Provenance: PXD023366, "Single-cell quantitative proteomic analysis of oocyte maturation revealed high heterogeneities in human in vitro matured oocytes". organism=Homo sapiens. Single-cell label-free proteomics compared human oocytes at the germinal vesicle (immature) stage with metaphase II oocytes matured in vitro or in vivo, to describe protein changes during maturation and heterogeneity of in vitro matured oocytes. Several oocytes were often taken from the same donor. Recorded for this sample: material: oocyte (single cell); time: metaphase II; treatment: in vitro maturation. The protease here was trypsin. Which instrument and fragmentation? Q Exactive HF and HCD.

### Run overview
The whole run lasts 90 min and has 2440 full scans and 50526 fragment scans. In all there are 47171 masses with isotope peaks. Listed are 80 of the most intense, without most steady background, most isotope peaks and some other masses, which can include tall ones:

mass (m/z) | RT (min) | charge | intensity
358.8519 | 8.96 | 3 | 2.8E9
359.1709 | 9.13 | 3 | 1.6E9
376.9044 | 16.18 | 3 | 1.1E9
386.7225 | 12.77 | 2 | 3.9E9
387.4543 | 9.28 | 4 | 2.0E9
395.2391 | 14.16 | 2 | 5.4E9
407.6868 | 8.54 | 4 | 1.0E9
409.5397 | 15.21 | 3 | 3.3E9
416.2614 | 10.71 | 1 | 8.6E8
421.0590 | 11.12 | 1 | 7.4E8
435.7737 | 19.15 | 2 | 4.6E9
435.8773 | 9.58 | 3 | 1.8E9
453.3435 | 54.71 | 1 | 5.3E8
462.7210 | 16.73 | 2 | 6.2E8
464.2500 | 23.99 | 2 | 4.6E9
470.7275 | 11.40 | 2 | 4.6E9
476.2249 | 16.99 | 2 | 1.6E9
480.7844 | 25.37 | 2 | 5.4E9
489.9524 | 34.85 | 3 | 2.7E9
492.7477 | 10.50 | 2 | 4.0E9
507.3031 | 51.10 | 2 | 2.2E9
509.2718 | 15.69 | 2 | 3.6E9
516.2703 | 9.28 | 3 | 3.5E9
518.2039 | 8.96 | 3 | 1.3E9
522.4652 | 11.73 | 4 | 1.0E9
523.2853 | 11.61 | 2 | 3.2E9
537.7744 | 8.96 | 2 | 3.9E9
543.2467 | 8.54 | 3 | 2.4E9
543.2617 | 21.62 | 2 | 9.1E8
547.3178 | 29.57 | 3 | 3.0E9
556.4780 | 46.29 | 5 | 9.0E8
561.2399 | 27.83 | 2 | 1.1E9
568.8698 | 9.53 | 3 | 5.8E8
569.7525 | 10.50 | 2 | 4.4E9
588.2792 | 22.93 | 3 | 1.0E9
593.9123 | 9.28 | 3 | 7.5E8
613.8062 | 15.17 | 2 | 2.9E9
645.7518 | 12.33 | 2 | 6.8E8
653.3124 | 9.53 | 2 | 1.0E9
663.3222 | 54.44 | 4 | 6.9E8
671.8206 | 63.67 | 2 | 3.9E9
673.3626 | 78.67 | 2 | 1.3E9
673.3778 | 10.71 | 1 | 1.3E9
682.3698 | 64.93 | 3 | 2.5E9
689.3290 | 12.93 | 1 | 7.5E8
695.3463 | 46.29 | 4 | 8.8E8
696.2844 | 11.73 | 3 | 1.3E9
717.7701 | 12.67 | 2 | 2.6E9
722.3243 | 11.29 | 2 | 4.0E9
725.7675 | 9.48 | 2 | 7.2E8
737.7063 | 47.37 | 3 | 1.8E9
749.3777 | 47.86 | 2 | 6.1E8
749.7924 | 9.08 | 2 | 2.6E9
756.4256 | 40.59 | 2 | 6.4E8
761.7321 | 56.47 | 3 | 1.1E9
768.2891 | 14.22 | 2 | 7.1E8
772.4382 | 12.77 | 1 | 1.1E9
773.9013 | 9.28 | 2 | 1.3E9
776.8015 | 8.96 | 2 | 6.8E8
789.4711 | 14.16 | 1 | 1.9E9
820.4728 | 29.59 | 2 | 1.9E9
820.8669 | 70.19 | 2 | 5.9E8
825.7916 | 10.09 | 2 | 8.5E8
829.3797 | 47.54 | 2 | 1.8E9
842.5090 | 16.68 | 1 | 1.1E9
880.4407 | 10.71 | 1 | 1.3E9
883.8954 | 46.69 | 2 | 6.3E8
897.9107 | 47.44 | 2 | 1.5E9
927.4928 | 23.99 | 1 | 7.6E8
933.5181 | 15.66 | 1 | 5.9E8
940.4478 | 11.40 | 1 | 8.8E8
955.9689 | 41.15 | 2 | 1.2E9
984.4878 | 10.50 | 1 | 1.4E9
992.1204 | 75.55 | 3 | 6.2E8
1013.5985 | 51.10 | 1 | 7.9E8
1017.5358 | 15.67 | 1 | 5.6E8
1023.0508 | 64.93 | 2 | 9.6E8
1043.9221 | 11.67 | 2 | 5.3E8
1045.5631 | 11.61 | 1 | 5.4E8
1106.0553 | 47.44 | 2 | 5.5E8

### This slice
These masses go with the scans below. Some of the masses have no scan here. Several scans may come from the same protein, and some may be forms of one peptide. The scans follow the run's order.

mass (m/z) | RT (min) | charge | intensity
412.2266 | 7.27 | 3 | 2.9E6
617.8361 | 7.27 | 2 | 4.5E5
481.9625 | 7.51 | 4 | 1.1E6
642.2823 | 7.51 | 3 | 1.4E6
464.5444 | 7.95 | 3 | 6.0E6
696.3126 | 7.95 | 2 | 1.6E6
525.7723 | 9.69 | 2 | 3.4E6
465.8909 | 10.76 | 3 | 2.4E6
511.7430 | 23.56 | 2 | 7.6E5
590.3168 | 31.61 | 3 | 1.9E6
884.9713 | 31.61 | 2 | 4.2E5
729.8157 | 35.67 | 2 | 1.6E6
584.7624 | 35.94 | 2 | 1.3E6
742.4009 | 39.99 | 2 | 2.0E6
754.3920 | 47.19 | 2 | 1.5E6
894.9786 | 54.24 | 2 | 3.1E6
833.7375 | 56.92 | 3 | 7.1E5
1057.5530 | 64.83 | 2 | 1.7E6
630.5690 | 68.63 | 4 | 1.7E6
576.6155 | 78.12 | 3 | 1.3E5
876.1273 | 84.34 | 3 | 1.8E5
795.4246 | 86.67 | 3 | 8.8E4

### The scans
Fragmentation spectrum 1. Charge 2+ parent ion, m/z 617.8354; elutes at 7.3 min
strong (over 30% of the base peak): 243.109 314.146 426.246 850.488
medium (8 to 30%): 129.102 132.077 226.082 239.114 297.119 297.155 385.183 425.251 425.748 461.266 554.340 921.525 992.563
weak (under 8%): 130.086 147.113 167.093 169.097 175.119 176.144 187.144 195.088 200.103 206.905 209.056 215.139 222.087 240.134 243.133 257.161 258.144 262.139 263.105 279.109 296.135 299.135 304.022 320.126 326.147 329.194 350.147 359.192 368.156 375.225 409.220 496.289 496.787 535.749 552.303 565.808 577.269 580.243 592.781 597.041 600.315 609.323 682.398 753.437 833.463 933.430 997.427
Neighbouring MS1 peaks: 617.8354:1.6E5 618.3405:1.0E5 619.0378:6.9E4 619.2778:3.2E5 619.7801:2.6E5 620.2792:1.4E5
Call: NQAAPAQKPPGR [confident, 99%]
Annotated peaks:
int(AP) 169.097
y(1) 175.119
int(QA) 200.103
b(2)-NH3 226.082
int(AAP) 240.134
b(2) 243.109
int(QK) 257.161
b(3)-H2O 296.135
b(3)-NH3 297.119
int(PAQ) 297.155
b(3) 314.146
y(3) 329.194
b(4)-NH3 368.156
b(4) 385.183
y(4)-NH3 409.220
int(PAQK) 425.251
y(8)++ 425.748
y(4) 426.246
y(9)++ 461.266
y(10)++ 496.787
y(11)-NH3++ 552.303
y(5) 554.340
prec-NH3++ 609.323
y(6) 682.398
y(7) 753.437
y(8)-NH3 833.463
y(8) 850.488
y(9) 921.525
y(10) 992.563

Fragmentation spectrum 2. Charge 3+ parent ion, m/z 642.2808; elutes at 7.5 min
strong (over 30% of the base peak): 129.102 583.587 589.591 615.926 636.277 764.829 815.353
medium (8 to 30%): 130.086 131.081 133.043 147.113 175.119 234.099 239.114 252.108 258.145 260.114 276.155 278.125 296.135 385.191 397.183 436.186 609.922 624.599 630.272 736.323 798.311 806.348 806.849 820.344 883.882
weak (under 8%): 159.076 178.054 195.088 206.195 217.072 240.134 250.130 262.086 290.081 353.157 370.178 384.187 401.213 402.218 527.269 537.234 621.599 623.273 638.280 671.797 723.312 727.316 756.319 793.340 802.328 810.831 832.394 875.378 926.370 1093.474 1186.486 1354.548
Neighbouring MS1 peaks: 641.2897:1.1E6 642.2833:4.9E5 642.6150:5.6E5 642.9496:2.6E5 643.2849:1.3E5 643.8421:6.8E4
Call: GTHTGERPYQC[+57.0215]TTC[+57.0215]EK [confident, 99%]
Annotated peaks:
y(1)-H2O 129.102
y(1)-NH3 130.086
a(2) 131.081
Imm-C(cam) 133.043
y(1) 147.113
b(2) 159.076
int(TH) 239.114
y(2)-H2O 258.145
y(4)-H2O++ 260.114
int(C[+57.0215]T) 262.086
y(2) 276.155
b(3)-H2O 278.125
int(C[+57.0215]E) 290.081
b(3) 296.135
b(7)++ 370.178
b(4) 397.183
y(3) 436.186
y(4) 537.234
y(14)+++ 589.591
y(15)+++ 623.273
prec-H2O+++ 636.277
y(5) 638.280
y(10)++ 671.797
y(11)-H2O++ 727.316
y(11)++ 736.323
y(12)-NH3++ 756.319
y(12)++ 764.829
y(6) 798.311
y(13)-H2O++ 806.348
y(13)-H2O++ isotope 806.849
y(13)++ 815.353
y(14)++ 883.882
y(7) 926.370
y(9) 1186.486

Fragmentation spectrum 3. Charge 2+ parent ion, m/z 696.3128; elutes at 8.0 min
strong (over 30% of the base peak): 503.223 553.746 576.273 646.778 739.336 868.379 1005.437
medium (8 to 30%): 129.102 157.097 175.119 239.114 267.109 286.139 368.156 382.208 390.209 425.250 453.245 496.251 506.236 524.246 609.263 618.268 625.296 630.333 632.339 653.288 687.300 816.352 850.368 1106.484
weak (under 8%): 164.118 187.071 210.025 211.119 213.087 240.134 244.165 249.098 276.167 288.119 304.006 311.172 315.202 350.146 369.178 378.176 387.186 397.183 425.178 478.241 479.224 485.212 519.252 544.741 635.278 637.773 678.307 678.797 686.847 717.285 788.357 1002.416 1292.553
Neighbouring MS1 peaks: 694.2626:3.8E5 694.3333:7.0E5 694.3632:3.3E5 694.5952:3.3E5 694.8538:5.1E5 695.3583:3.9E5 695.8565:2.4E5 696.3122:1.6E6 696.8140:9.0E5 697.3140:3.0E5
Call: VGETHEYGENTR [confident, 99%]
Annotated peaks:
a(2) 129.102
b(2) 157.097
y(1) 175.119
int(GE) 187.071
int(TH-CO) 211.119
int(TH) 239.114
int(HE-H2O) 249.098
int(HE) 267.109
y(2) 276.167
b(3) 286.139
int(GET) 288.119
int(ETH-H2O) 350.146
int(ETH) 368.156
b(4)-H2O 369.178
b(4) 387.186
y(3) 390.209
int(GETH) 425.178
a(5) 496.251
y(8)++ 503.223
b(5)-H2O 506.236
y(4) 519.252
b(5) 524.246
y(9)-H2O++ 544.741
y(9)++ 553.746
y(5) 576.273
b(11)++ 609.263
y(10)++ 618.268
a(6) 625.296
b(6)-H2O 635.278
y(11)-H2O++ 637.773
y(11)++ 646.778
b(6) 653.288
y(6) 739.336
a(7) 788.357
b(7) 816.352
y(7)-H2O 850.368
y(7) 868.379
b(9) 1002.416
y(8) 1005.437
y(9) 1106.484
y(11) 1292.553

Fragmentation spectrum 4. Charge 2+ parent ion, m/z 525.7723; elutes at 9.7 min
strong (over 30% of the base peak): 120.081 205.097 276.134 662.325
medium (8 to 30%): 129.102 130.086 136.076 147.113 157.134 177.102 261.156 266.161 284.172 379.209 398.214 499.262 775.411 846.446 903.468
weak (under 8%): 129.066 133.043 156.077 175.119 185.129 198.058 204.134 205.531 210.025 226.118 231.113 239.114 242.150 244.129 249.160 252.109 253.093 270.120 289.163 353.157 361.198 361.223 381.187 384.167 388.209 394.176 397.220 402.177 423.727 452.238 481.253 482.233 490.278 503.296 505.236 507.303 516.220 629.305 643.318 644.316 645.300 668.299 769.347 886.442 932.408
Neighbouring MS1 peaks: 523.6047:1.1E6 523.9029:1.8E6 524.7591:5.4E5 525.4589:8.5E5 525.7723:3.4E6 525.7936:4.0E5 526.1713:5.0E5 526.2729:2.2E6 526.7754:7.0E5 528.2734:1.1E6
Call: FGALYTHNK [confident, 99%]
Annotated peaks:
Imm-F 120.081
int(GA) 129.066
y(1)-H2O 129.102
y(1)-NH3 130.086
Imm-Y 136.076
y(1) 147.113
int(AL-CO) 157.134
a(2) 177.102
int(AL) 185.129
b(2) 205.097
int(TH) 239.114
int(GAL) 242.150
y(2)-NH3 244.129
int(HN) 252.109
y(2) 261.156
b(3) 276.134
int(THN) 353.157
y(3)-NH3 381.187
int(YTH-H2O) 384.167
y(6)++ 388.209
y(3) 398.214
int(YTH) 402.177
y(7)++ 423.727
y(8)++ 452.238
y(4)-H2O 481.253
y(4)-NH3 482.233
y(4) 499.262
int(YTHN) 516.220
y(5)-H2O 644.316
y(5)-NH3 645.300
y(5) 662.325
y(6) 775.411
y(7) 846.446
y(8)-NH3 886.442
y(8) 903.468

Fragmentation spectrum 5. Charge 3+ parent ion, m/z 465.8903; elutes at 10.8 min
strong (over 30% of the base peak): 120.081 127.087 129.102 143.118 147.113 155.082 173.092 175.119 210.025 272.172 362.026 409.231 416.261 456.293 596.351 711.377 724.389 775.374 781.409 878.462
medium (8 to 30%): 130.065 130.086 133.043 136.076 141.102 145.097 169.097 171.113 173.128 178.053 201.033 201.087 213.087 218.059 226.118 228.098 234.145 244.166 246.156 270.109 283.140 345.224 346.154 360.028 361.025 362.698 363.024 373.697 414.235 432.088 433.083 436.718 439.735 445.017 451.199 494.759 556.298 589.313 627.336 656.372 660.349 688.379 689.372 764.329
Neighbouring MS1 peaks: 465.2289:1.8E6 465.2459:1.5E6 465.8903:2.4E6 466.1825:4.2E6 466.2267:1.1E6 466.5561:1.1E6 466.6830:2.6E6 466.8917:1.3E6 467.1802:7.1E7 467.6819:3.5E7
Call: GC[+57.0215]TAQPGPAFPHR [confident, 99%]
Annotated peaks:
Imm-F 120.081
Imm-C(cam) 133.043
y(1) 175.119
b(2) 218.059
int(GPA) 226.118
int(QPG) 283.140
y(6)++ 362.698
y(3) 409.231
y(8)++ 439.735
y(4) 556.298
y(5) 627.336
y(6) 724.389
y(7) 781.409
y(8) 878.462

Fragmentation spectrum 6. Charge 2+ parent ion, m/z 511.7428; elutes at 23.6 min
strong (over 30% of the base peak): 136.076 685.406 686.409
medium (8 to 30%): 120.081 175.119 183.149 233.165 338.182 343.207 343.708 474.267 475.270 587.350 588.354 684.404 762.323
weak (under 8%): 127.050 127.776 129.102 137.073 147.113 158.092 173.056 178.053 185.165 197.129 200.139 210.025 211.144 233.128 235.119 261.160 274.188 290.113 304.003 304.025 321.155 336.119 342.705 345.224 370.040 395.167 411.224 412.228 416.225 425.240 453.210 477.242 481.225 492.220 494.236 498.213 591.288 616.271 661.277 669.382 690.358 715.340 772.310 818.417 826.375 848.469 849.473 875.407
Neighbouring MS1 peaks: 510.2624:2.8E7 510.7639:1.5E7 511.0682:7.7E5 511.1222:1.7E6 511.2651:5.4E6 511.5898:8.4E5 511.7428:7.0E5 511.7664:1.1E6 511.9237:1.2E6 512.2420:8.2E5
Call: FLTYYC[+57.0215]R [fairly confident, 90%]; alternatively FLTYC[+57.0215]YR [doubtful, 5%]
The order of two neighbouring residues is in doubt.
Annotated peaks under the best match:
Imm-F 120.081
Imm-Y 136.076
y(1)-NH3 158.092
y(1) 175.119
a(2) 233.165
b(2) 261.160
y(3) 498.213
y(4) 661.277
y(5) 762.323
y(6) 875.407

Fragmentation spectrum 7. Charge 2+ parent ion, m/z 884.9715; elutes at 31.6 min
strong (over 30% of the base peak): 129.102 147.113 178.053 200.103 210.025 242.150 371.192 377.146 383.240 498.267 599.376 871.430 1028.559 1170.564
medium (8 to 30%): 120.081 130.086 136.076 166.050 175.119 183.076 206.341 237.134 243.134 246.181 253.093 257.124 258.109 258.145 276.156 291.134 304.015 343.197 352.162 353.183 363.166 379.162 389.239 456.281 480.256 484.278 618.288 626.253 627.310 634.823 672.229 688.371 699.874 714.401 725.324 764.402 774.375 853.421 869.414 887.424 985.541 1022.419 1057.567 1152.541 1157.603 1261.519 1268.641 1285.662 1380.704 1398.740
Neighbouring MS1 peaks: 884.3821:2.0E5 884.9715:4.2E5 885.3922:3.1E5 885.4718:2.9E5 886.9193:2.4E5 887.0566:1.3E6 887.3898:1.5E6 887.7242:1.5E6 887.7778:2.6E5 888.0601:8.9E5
Call: AGIEIQEGKEDPLLEK [confident, 99%]
Annotated peaks:
y(1)-H2O 129.102
y(1)-NH3 130.086
y(1) 147.113
b(3) 242.150
y(2)-H2O 258.145
y(2) 276.156
a(4) 343.197
b(4)-H2O 353.183
b(4) 371.192
y(3) 389.239
a(5) 456.281
b(5) 484.278
y(5) 599.376
y(11)-NH3++ 634.823
y(12)++ 699.874
y(6) 714.401
y(13)++ 764.402
y(9) 1028.559
y(10) 1157.603
b(11) 1170.564
y(11)-NH3 1268.641
y(11) 1285.662
b(13) 1380.704
y(12) 1398.740

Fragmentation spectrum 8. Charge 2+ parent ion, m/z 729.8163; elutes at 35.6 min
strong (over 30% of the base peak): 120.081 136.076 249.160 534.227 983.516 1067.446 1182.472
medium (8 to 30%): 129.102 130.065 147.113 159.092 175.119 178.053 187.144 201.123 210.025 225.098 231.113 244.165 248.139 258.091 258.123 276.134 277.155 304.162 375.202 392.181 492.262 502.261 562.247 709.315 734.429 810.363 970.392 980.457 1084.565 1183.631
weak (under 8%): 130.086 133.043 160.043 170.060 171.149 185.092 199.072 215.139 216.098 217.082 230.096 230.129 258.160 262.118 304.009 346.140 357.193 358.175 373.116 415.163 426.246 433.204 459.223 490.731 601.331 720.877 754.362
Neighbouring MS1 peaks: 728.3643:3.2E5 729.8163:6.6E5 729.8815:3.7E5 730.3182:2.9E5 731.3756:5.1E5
Call: YLDPC[+57.0215]TFEEER [confident, 99%]
Annotated peaks:
Imm-F 120.081
Imm-C(cam) 133.043
Imm-Y 136.076
y(1) 175.119
int(PC[+57.0215]-CO) 230.096
a(2) 249.160
int(PC[+57.0215]) 258.091
b(2) 277.155
y(2) 304.162
int(DPC[+57.0215]) 373.116
b(3) 392.181
y(3) 433.204
y(8)++ 534.227
y(4) 562.247
y(5) 709.315
y(6) 810.363
y(7) 970.392
y(8) 1067.446
y(9) 1182.472

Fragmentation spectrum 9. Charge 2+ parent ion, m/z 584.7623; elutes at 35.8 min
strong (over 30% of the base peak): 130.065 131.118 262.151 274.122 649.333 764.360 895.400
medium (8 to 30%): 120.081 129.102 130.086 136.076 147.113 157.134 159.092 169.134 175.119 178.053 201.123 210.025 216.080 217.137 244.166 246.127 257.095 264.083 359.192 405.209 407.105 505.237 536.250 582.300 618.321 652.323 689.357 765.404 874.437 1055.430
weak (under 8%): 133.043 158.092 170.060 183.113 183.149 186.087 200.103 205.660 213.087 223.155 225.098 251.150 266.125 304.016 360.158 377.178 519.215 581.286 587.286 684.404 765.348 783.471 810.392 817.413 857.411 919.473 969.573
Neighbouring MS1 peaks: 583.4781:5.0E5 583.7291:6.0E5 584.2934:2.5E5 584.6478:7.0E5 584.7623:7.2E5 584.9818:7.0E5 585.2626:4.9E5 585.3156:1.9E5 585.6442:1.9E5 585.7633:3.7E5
Call: LC[+57.0215]MDLMTER [confident, 99%]
Annotated peaks:
Imm-C(cam) 133.043
y(1)-NH3 158.092
y(1) 175.119
a(2) 246.127
b(2) 274.122
int(MDL) 360.158
y(3) 405.209
int(C[+57.0215]MD) 407.105
y(4) 536.250
y(5) 649.333
y(6) 764.360
y(7) 895.400
y(8) 1055.430
Probable co-eluting peptide: LMHQAALLGQALQDSR (3+), giving y(2) 262.151, y(3) 377.178, y(4) 505.237, b(5) 581.286, y(5) 618.321, b(6) 652.323, y(6) 689.357, b(7) 765.404, y(7) 817.413, y(8) 874.437

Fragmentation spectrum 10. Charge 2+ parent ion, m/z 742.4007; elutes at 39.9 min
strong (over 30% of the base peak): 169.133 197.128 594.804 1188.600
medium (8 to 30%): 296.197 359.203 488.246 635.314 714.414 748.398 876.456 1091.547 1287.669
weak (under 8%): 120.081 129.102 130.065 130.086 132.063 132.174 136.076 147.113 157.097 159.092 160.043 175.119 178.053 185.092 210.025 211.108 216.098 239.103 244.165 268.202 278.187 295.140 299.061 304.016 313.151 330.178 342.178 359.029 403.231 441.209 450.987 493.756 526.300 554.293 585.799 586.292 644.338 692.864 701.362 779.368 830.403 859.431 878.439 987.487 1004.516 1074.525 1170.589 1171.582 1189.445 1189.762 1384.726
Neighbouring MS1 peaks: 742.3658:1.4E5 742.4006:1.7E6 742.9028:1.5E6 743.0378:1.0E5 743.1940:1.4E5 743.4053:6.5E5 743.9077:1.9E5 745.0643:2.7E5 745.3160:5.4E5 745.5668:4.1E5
Call: VPVPSQQLFEPSR [confident, 99%]
Annotated peaks:
Imm-F 120.081
int(PS-CO) 157.097
a(2) 169.133
y(1) 175.119
int(PS) 185.092
b(2) 197.128
int(SQ) 216.098
a(3) 268.202
b(3)-H2O 278.187
int(PSQ-H2O) 295.140
b(3) 296.197
int(PSQ) 313.151
y(3)-NH3 342.178
y(3) 359.203
int(PSQQ) 441.209
y(4) 488.246
y(8)-H2O++ 493.756
int(PSQQL) 554.293
y(10)-H2O++ 585.799
y(10)-NH3++ 586.292
y(10)++ 594.804
y(5) 635.314
y(11)++ 644.338
y(12)++ 692.864
int(PSQQLF) 701.362
y(6) 748.398
y(7)-NH3 859.431
y(7) 876.456
y(8)-NH3 987.487
y(8) 1004.516
y(9)-NH3 1074.525
y(9) 1091.547
y(10)-H2O 1170.589
y(10)-NH3 1171.582
y(10) 1188.600
y(11) 1287.669
y(12) 1384.726

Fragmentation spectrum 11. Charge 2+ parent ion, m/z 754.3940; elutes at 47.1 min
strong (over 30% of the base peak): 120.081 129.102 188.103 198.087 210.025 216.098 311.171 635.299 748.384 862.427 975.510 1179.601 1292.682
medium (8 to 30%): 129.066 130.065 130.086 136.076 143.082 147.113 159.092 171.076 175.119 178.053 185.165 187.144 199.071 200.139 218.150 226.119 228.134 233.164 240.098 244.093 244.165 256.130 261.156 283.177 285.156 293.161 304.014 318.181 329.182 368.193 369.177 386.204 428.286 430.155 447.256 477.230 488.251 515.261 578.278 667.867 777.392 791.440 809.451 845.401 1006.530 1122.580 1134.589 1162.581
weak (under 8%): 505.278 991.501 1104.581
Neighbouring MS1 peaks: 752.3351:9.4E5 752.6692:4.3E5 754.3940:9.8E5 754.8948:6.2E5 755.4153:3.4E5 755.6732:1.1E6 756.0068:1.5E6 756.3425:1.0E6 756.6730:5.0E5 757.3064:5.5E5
Call: NTLGFINLGTSENK [confident, 99%]
Annotated peaks:
Imm-F 120.081
y(1)-H2O 129.102
y(1)-NH3 130.086
y(1) 147.113
a(2) 188.103
b(2)-H2O 198.087
b(2)-NH3 199.071
int(IN-CO) 200.139
b(2) 216.098
int(IN) 228.134
int(EN) 244.093
y(2) 261.156
int(NLG) 285.156
b(3)-H2O 311.171
int(LGF) 318.181
b(3) 329.182
b(4)-H2O 368.193
b(4)-NH3 369.177
b(4) 386.204
y(4) 477.230
b(5)-H2O 515.261
y(5) 578.278
y(6) 635.299
y(7) 748.384
y(8)-NH3 845.401
y(8) 862.427
y(9) 975.510
y(10) 1122.580
y(11)-NH3 1162.581
y(11) 1179.601
y(12) 1292.682

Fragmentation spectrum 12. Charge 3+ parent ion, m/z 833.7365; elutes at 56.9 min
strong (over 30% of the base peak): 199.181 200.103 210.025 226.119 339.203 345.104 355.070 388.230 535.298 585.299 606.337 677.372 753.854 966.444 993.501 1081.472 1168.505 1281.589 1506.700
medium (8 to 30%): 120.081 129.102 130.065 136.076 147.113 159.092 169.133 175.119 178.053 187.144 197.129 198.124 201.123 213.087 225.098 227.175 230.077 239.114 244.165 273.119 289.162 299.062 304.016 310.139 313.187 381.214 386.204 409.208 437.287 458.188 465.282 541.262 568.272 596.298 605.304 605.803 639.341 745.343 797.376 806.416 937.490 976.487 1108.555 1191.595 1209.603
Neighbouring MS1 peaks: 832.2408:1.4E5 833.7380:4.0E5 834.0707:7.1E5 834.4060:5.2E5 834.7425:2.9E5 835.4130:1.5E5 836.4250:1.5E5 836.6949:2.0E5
Call: AQLSGQPDPVPQLSDC[+57.0215]EAAFVNR [confident, 99%]
Annotated peaks:
Imm-F 120.081
int(PV-CO) 169.133
y(1) 175.119
int(PV) 197.129
int(QP-CO) 198.124
b(2) 200.103
int(LS) 201.123
int(PD) 213.087
int(QP) 226.119
int(SGQ) 273.119
y(2) 289.162
int(PDP) 310.139
b(3) 313.187
int(PQL) 339.203
int(QLSG) 386.204
y(3) 388.230
int(PDPV) 409.208
y(4) 535.298
int(PQLSD) 541.262
b(6)-NH3 568.272
b(6) 585.299
y(5) 606.337
y(6) 677.372
y(13)-NH3++ 745.343
y(13)++ 753.854
b(8) 797.376
y(7) 806.416
y(8) 966.444
b(10) 993.501
y(9) 1081.472
y(10) 1168.505
y(11) 1281.589
y(13) 1506.700

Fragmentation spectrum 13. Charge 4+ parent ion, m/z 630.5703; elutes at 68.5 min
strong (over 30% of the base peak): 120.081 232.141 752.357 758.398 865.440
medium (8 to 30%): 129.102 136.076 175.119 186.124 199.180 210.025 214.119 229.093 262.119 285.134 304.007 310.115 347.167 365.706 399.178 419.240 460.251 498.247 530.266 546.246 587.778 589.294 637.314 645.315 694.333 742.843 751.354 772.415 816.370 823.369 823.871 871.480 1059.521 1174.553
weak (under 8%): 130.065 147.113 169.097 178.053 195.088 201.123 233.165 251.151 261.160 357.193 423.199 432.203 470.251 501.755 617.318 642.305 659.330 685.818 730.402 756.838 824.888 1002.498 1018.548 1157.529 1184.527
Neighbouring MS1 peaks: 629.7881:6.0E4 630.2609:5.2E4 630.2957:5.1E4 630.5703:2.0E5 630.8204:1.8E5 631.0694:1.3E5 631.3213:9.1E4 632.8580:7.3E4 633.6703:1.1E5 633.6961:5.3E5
Call: VNFHFILFNNVDGHLYELDGR [confident, 99%]
Annotated peaks:
Imm-F 120.081
Imm-Y 136.076
y(1) 175.119
a(2) 186.124
int(GH) 195.088
b(2) 214.119
int(NN) 229.093
y(2) 232.141
int(FI-CO) 233.165
int(HL) 251.151
int(FI) 261.160
int(NF) 262.119
int(FH) 285.134
int(DGH) 310.115
y(3) 347.167
int(NFH) 399.178
int(DGHL) 423.199
int(FHF) 432.203
y(4) 460.251
a(4) 470.251
b(4) 498.247
y(8)++ 501.755
y(9)++ 530.266
int(NFHF) 546.246
y(10)++ 587.778
y(5) 589.294
a(5) 617.318
y(11)++ 637.314
b(5) 645.315
y(12)-NH3++ 685.818
y(12)++ 694.333
a(6) 730.402
y(13)-NH3++ 742.843
y(13)++ 751.354
y(6) 752.357
b(6) 758.398
y(14)-NH3++ 816.370
y(14)++ 824.888
y(7) 865.440
b(7) 871.480
y(8) 1002.498
b(8) 1018.548
y(9) 1059.521
y(10)-NH3 1157.529
y(10) 1174.553

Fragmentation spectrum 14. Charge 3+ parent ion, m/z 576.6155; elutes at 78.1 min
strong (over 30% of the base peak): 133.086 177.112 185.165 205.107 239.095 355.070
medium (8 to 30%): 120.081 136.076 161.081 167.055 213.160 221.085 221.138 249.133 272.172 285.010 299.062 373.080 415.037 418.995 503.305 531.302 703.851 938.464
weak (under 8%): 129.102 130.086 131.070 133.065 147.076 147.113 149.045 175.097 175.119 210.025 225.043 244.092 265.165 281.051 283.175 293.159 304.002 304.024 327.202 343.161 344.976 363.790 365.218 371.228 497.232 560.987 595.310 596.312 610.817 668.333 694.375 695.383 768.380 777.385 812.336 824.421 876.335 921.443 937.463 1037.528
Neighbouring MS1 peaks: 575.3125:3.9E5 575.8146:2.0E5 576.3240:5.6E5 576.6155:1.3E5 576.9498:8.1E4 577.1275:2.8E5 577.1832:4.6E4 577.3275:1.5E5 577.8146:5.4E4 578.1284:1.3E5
Call: no reliable match

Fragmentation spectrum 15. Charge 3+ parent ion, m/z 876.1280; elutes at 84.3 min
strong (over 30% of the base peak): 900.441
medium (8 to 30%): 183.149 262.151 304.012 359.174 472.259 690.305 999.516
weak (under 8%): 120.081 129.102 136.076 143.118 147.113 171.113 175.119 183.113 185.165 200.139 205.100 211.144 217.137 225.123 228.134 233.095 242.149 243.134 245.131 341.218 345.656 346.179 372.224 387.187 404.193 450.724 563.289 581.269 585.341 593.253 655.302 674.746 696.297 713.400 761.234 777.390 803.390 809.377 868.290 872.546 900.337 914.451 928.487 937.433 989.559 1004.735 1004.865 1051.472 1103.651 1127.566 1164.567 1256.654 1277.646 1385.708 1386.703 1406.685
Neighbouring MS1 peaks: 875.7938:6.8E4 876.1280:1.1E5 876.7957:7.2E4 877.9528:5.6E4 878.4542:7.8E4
Call: MINLLQSGAASGLELQVPLPSEDSR as its M+1 isotope [confident, 99%]
Annotated peaks:
int(GL-CO) 143.118
int(GL) 171.113
y(1) 175.119
int(PL-CO) 183.149
int(IN-CO) 200.139
int(PL) 211.144
a(2) 217.137
int(LE-H2O) 225.123
int(IN) 228.134
int(LQ) 242.149
int(LE) 243.134
b(2) 245.131
y(2) 262.151
int(INL) 341.218
y(6)++ 345.656
b(3) 359.174
int(SGLE) 387.187
y(8)++ 450.724
b(4) 472.259
b(5) 585.341
y(5) 593.253
y(6) 690.305
b(6) 713.400
y(7) 803.390
y(8) 900.441
b(9) 928.487
y(10) 1127.566
b(14) 1385.708
b(14) isotope 1386.703

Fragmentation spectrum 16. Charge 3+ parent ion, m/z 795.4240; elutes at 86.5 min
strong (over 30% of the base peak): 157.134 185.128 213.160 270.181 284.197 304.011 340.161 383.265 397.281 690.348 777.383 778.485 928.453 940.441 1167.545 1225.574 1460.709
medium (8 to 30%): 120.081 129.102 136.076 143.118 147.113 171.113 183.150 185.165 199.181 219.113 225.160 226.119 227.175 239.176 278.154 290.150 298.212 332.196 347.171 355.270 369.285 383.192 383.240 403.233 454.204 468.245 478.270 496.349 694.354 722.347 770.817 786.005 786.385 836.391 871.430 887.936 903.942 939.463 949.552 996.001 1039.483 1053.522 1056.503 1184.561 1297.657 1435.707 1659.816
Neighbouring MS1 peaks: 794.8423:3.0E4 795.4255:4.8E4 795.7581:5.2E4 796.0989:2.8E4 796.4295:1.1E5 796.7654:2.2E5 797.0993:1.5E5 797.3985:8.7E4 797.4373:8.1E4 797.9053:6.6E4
Call: GLVLINPQNPLGDIYSPDSLMK [confident, 99%]
Annotated peaks:
y(1)-H2O 129.102
Imm-Y 136.076
a(2) 143.118
y(1) 147.113
b(2) 171.113
b(3) 270.181
y(2) 278.154
int(NPQ) 340.161
a(4) 355.270
int(PLGD) 383.192
b(4) 383.265
int(NPQN) 454.204
y(4) 478.270
b(5) 496.349
y(6) 690.348
y(7) 777.383
y(16)++ 887.936
y(8) 940.441
b(9) 949.552
y(9) 1053.522
y(11) 1225.574
y(13) 1435.707
y(15)-H2O 1659.816

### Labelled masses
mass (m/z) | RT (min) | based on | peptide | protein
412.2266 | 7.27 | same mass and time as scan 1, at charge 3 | NQAAPAQKPPGR | EZHIP
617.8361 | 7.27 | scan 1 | NQAAPAQKPPGR | EZHIP
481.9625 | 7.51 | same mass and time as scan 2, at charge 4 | GTHTGERPYQC[+57.0215]TTC[+57.0215]EK | ZNF840P
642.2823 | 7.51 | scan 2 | GTHTGERPYQC[+57.0215]TTC[+57.0215]EK | ZNF840P
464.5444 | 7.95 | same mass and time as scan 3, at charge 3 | VGETHEYGENTR | ZNF840P
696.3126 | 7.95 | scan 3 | VGETHEYGENTR | ZNF840P
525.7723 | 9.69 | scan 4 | FGALYTHNK | ACCSL
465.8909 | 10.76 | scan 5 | GC[+57.0215]TAQPGPAFPHR | EZHIP
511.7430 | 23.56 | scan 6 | FLTYYC[+57.0215]R | ACCSL
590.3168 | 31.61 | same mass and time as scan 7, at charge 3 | AGIEIQEGKEDPLLEK | MTMR3
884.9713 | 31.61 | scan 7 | AGIEIQEGKEDPLLEK | MTMR3
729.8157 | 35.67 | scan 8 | YLDPC[+57.0215]TFEEER | ACCSL
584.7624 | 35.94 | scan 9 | LC[+57.0215]MDLMTER | ACCSL
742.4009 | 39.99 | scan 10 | VPVPSQQLFEPSR | MTMR3
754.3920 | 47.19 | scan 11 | NTLGFINLGTSENK | ACCSL
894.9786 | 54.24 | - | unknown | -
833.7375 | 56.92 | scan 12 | AQLSGQPDPVPQLSDC[+57.0215]EAAFVNR | ACCSL
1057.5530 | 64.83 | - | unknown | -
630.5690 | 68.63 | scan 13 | VNFHFILFNNVDGHLYELDGR | UCHL1
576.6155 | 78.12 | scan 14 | unknown | -
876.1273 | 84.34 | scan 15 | MINLLQSGAASGLELQVPLPSEDSR as its M+1 isotope | ACCSL
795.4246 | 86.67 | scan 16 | GLVLINPQNPLGDIYSPDSLMK | ACCSL

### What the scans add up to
- Scans 1 and 5: 2 peptides of EZH inhibitory protein (EZHIP, Q86X51). These scans cover residues 154-165 and 237-249 of its 503 residues.
- Scans 2 and 3: 2 peptides of Zinc finger protein 840 (ZNF840P, A6NDX5). These scans cover residues 175-186 and 409-424 of its 716 residues.
- Scans 4, 6, 8, 9, 11, 12, 15 and 16: 8 peptides of Probable inactive 1-aminocyclopropane-1-carboxylate synthase-like protein 2 (ACCSL, Q4AC99). These scans cover residues 78-102, 111-133, 166-188, 220-226, 322-343, 404-412 and 491-501 of its 568 residues.
- Scans 7 and 10: 2 peptides of Phosphatidylinositol-3,5-bisphosphate 3-phosphatase MTMR3 (MTMR3, Q13615). These scans cover residues 710-725 and 1157-1169 of its 1198 residues.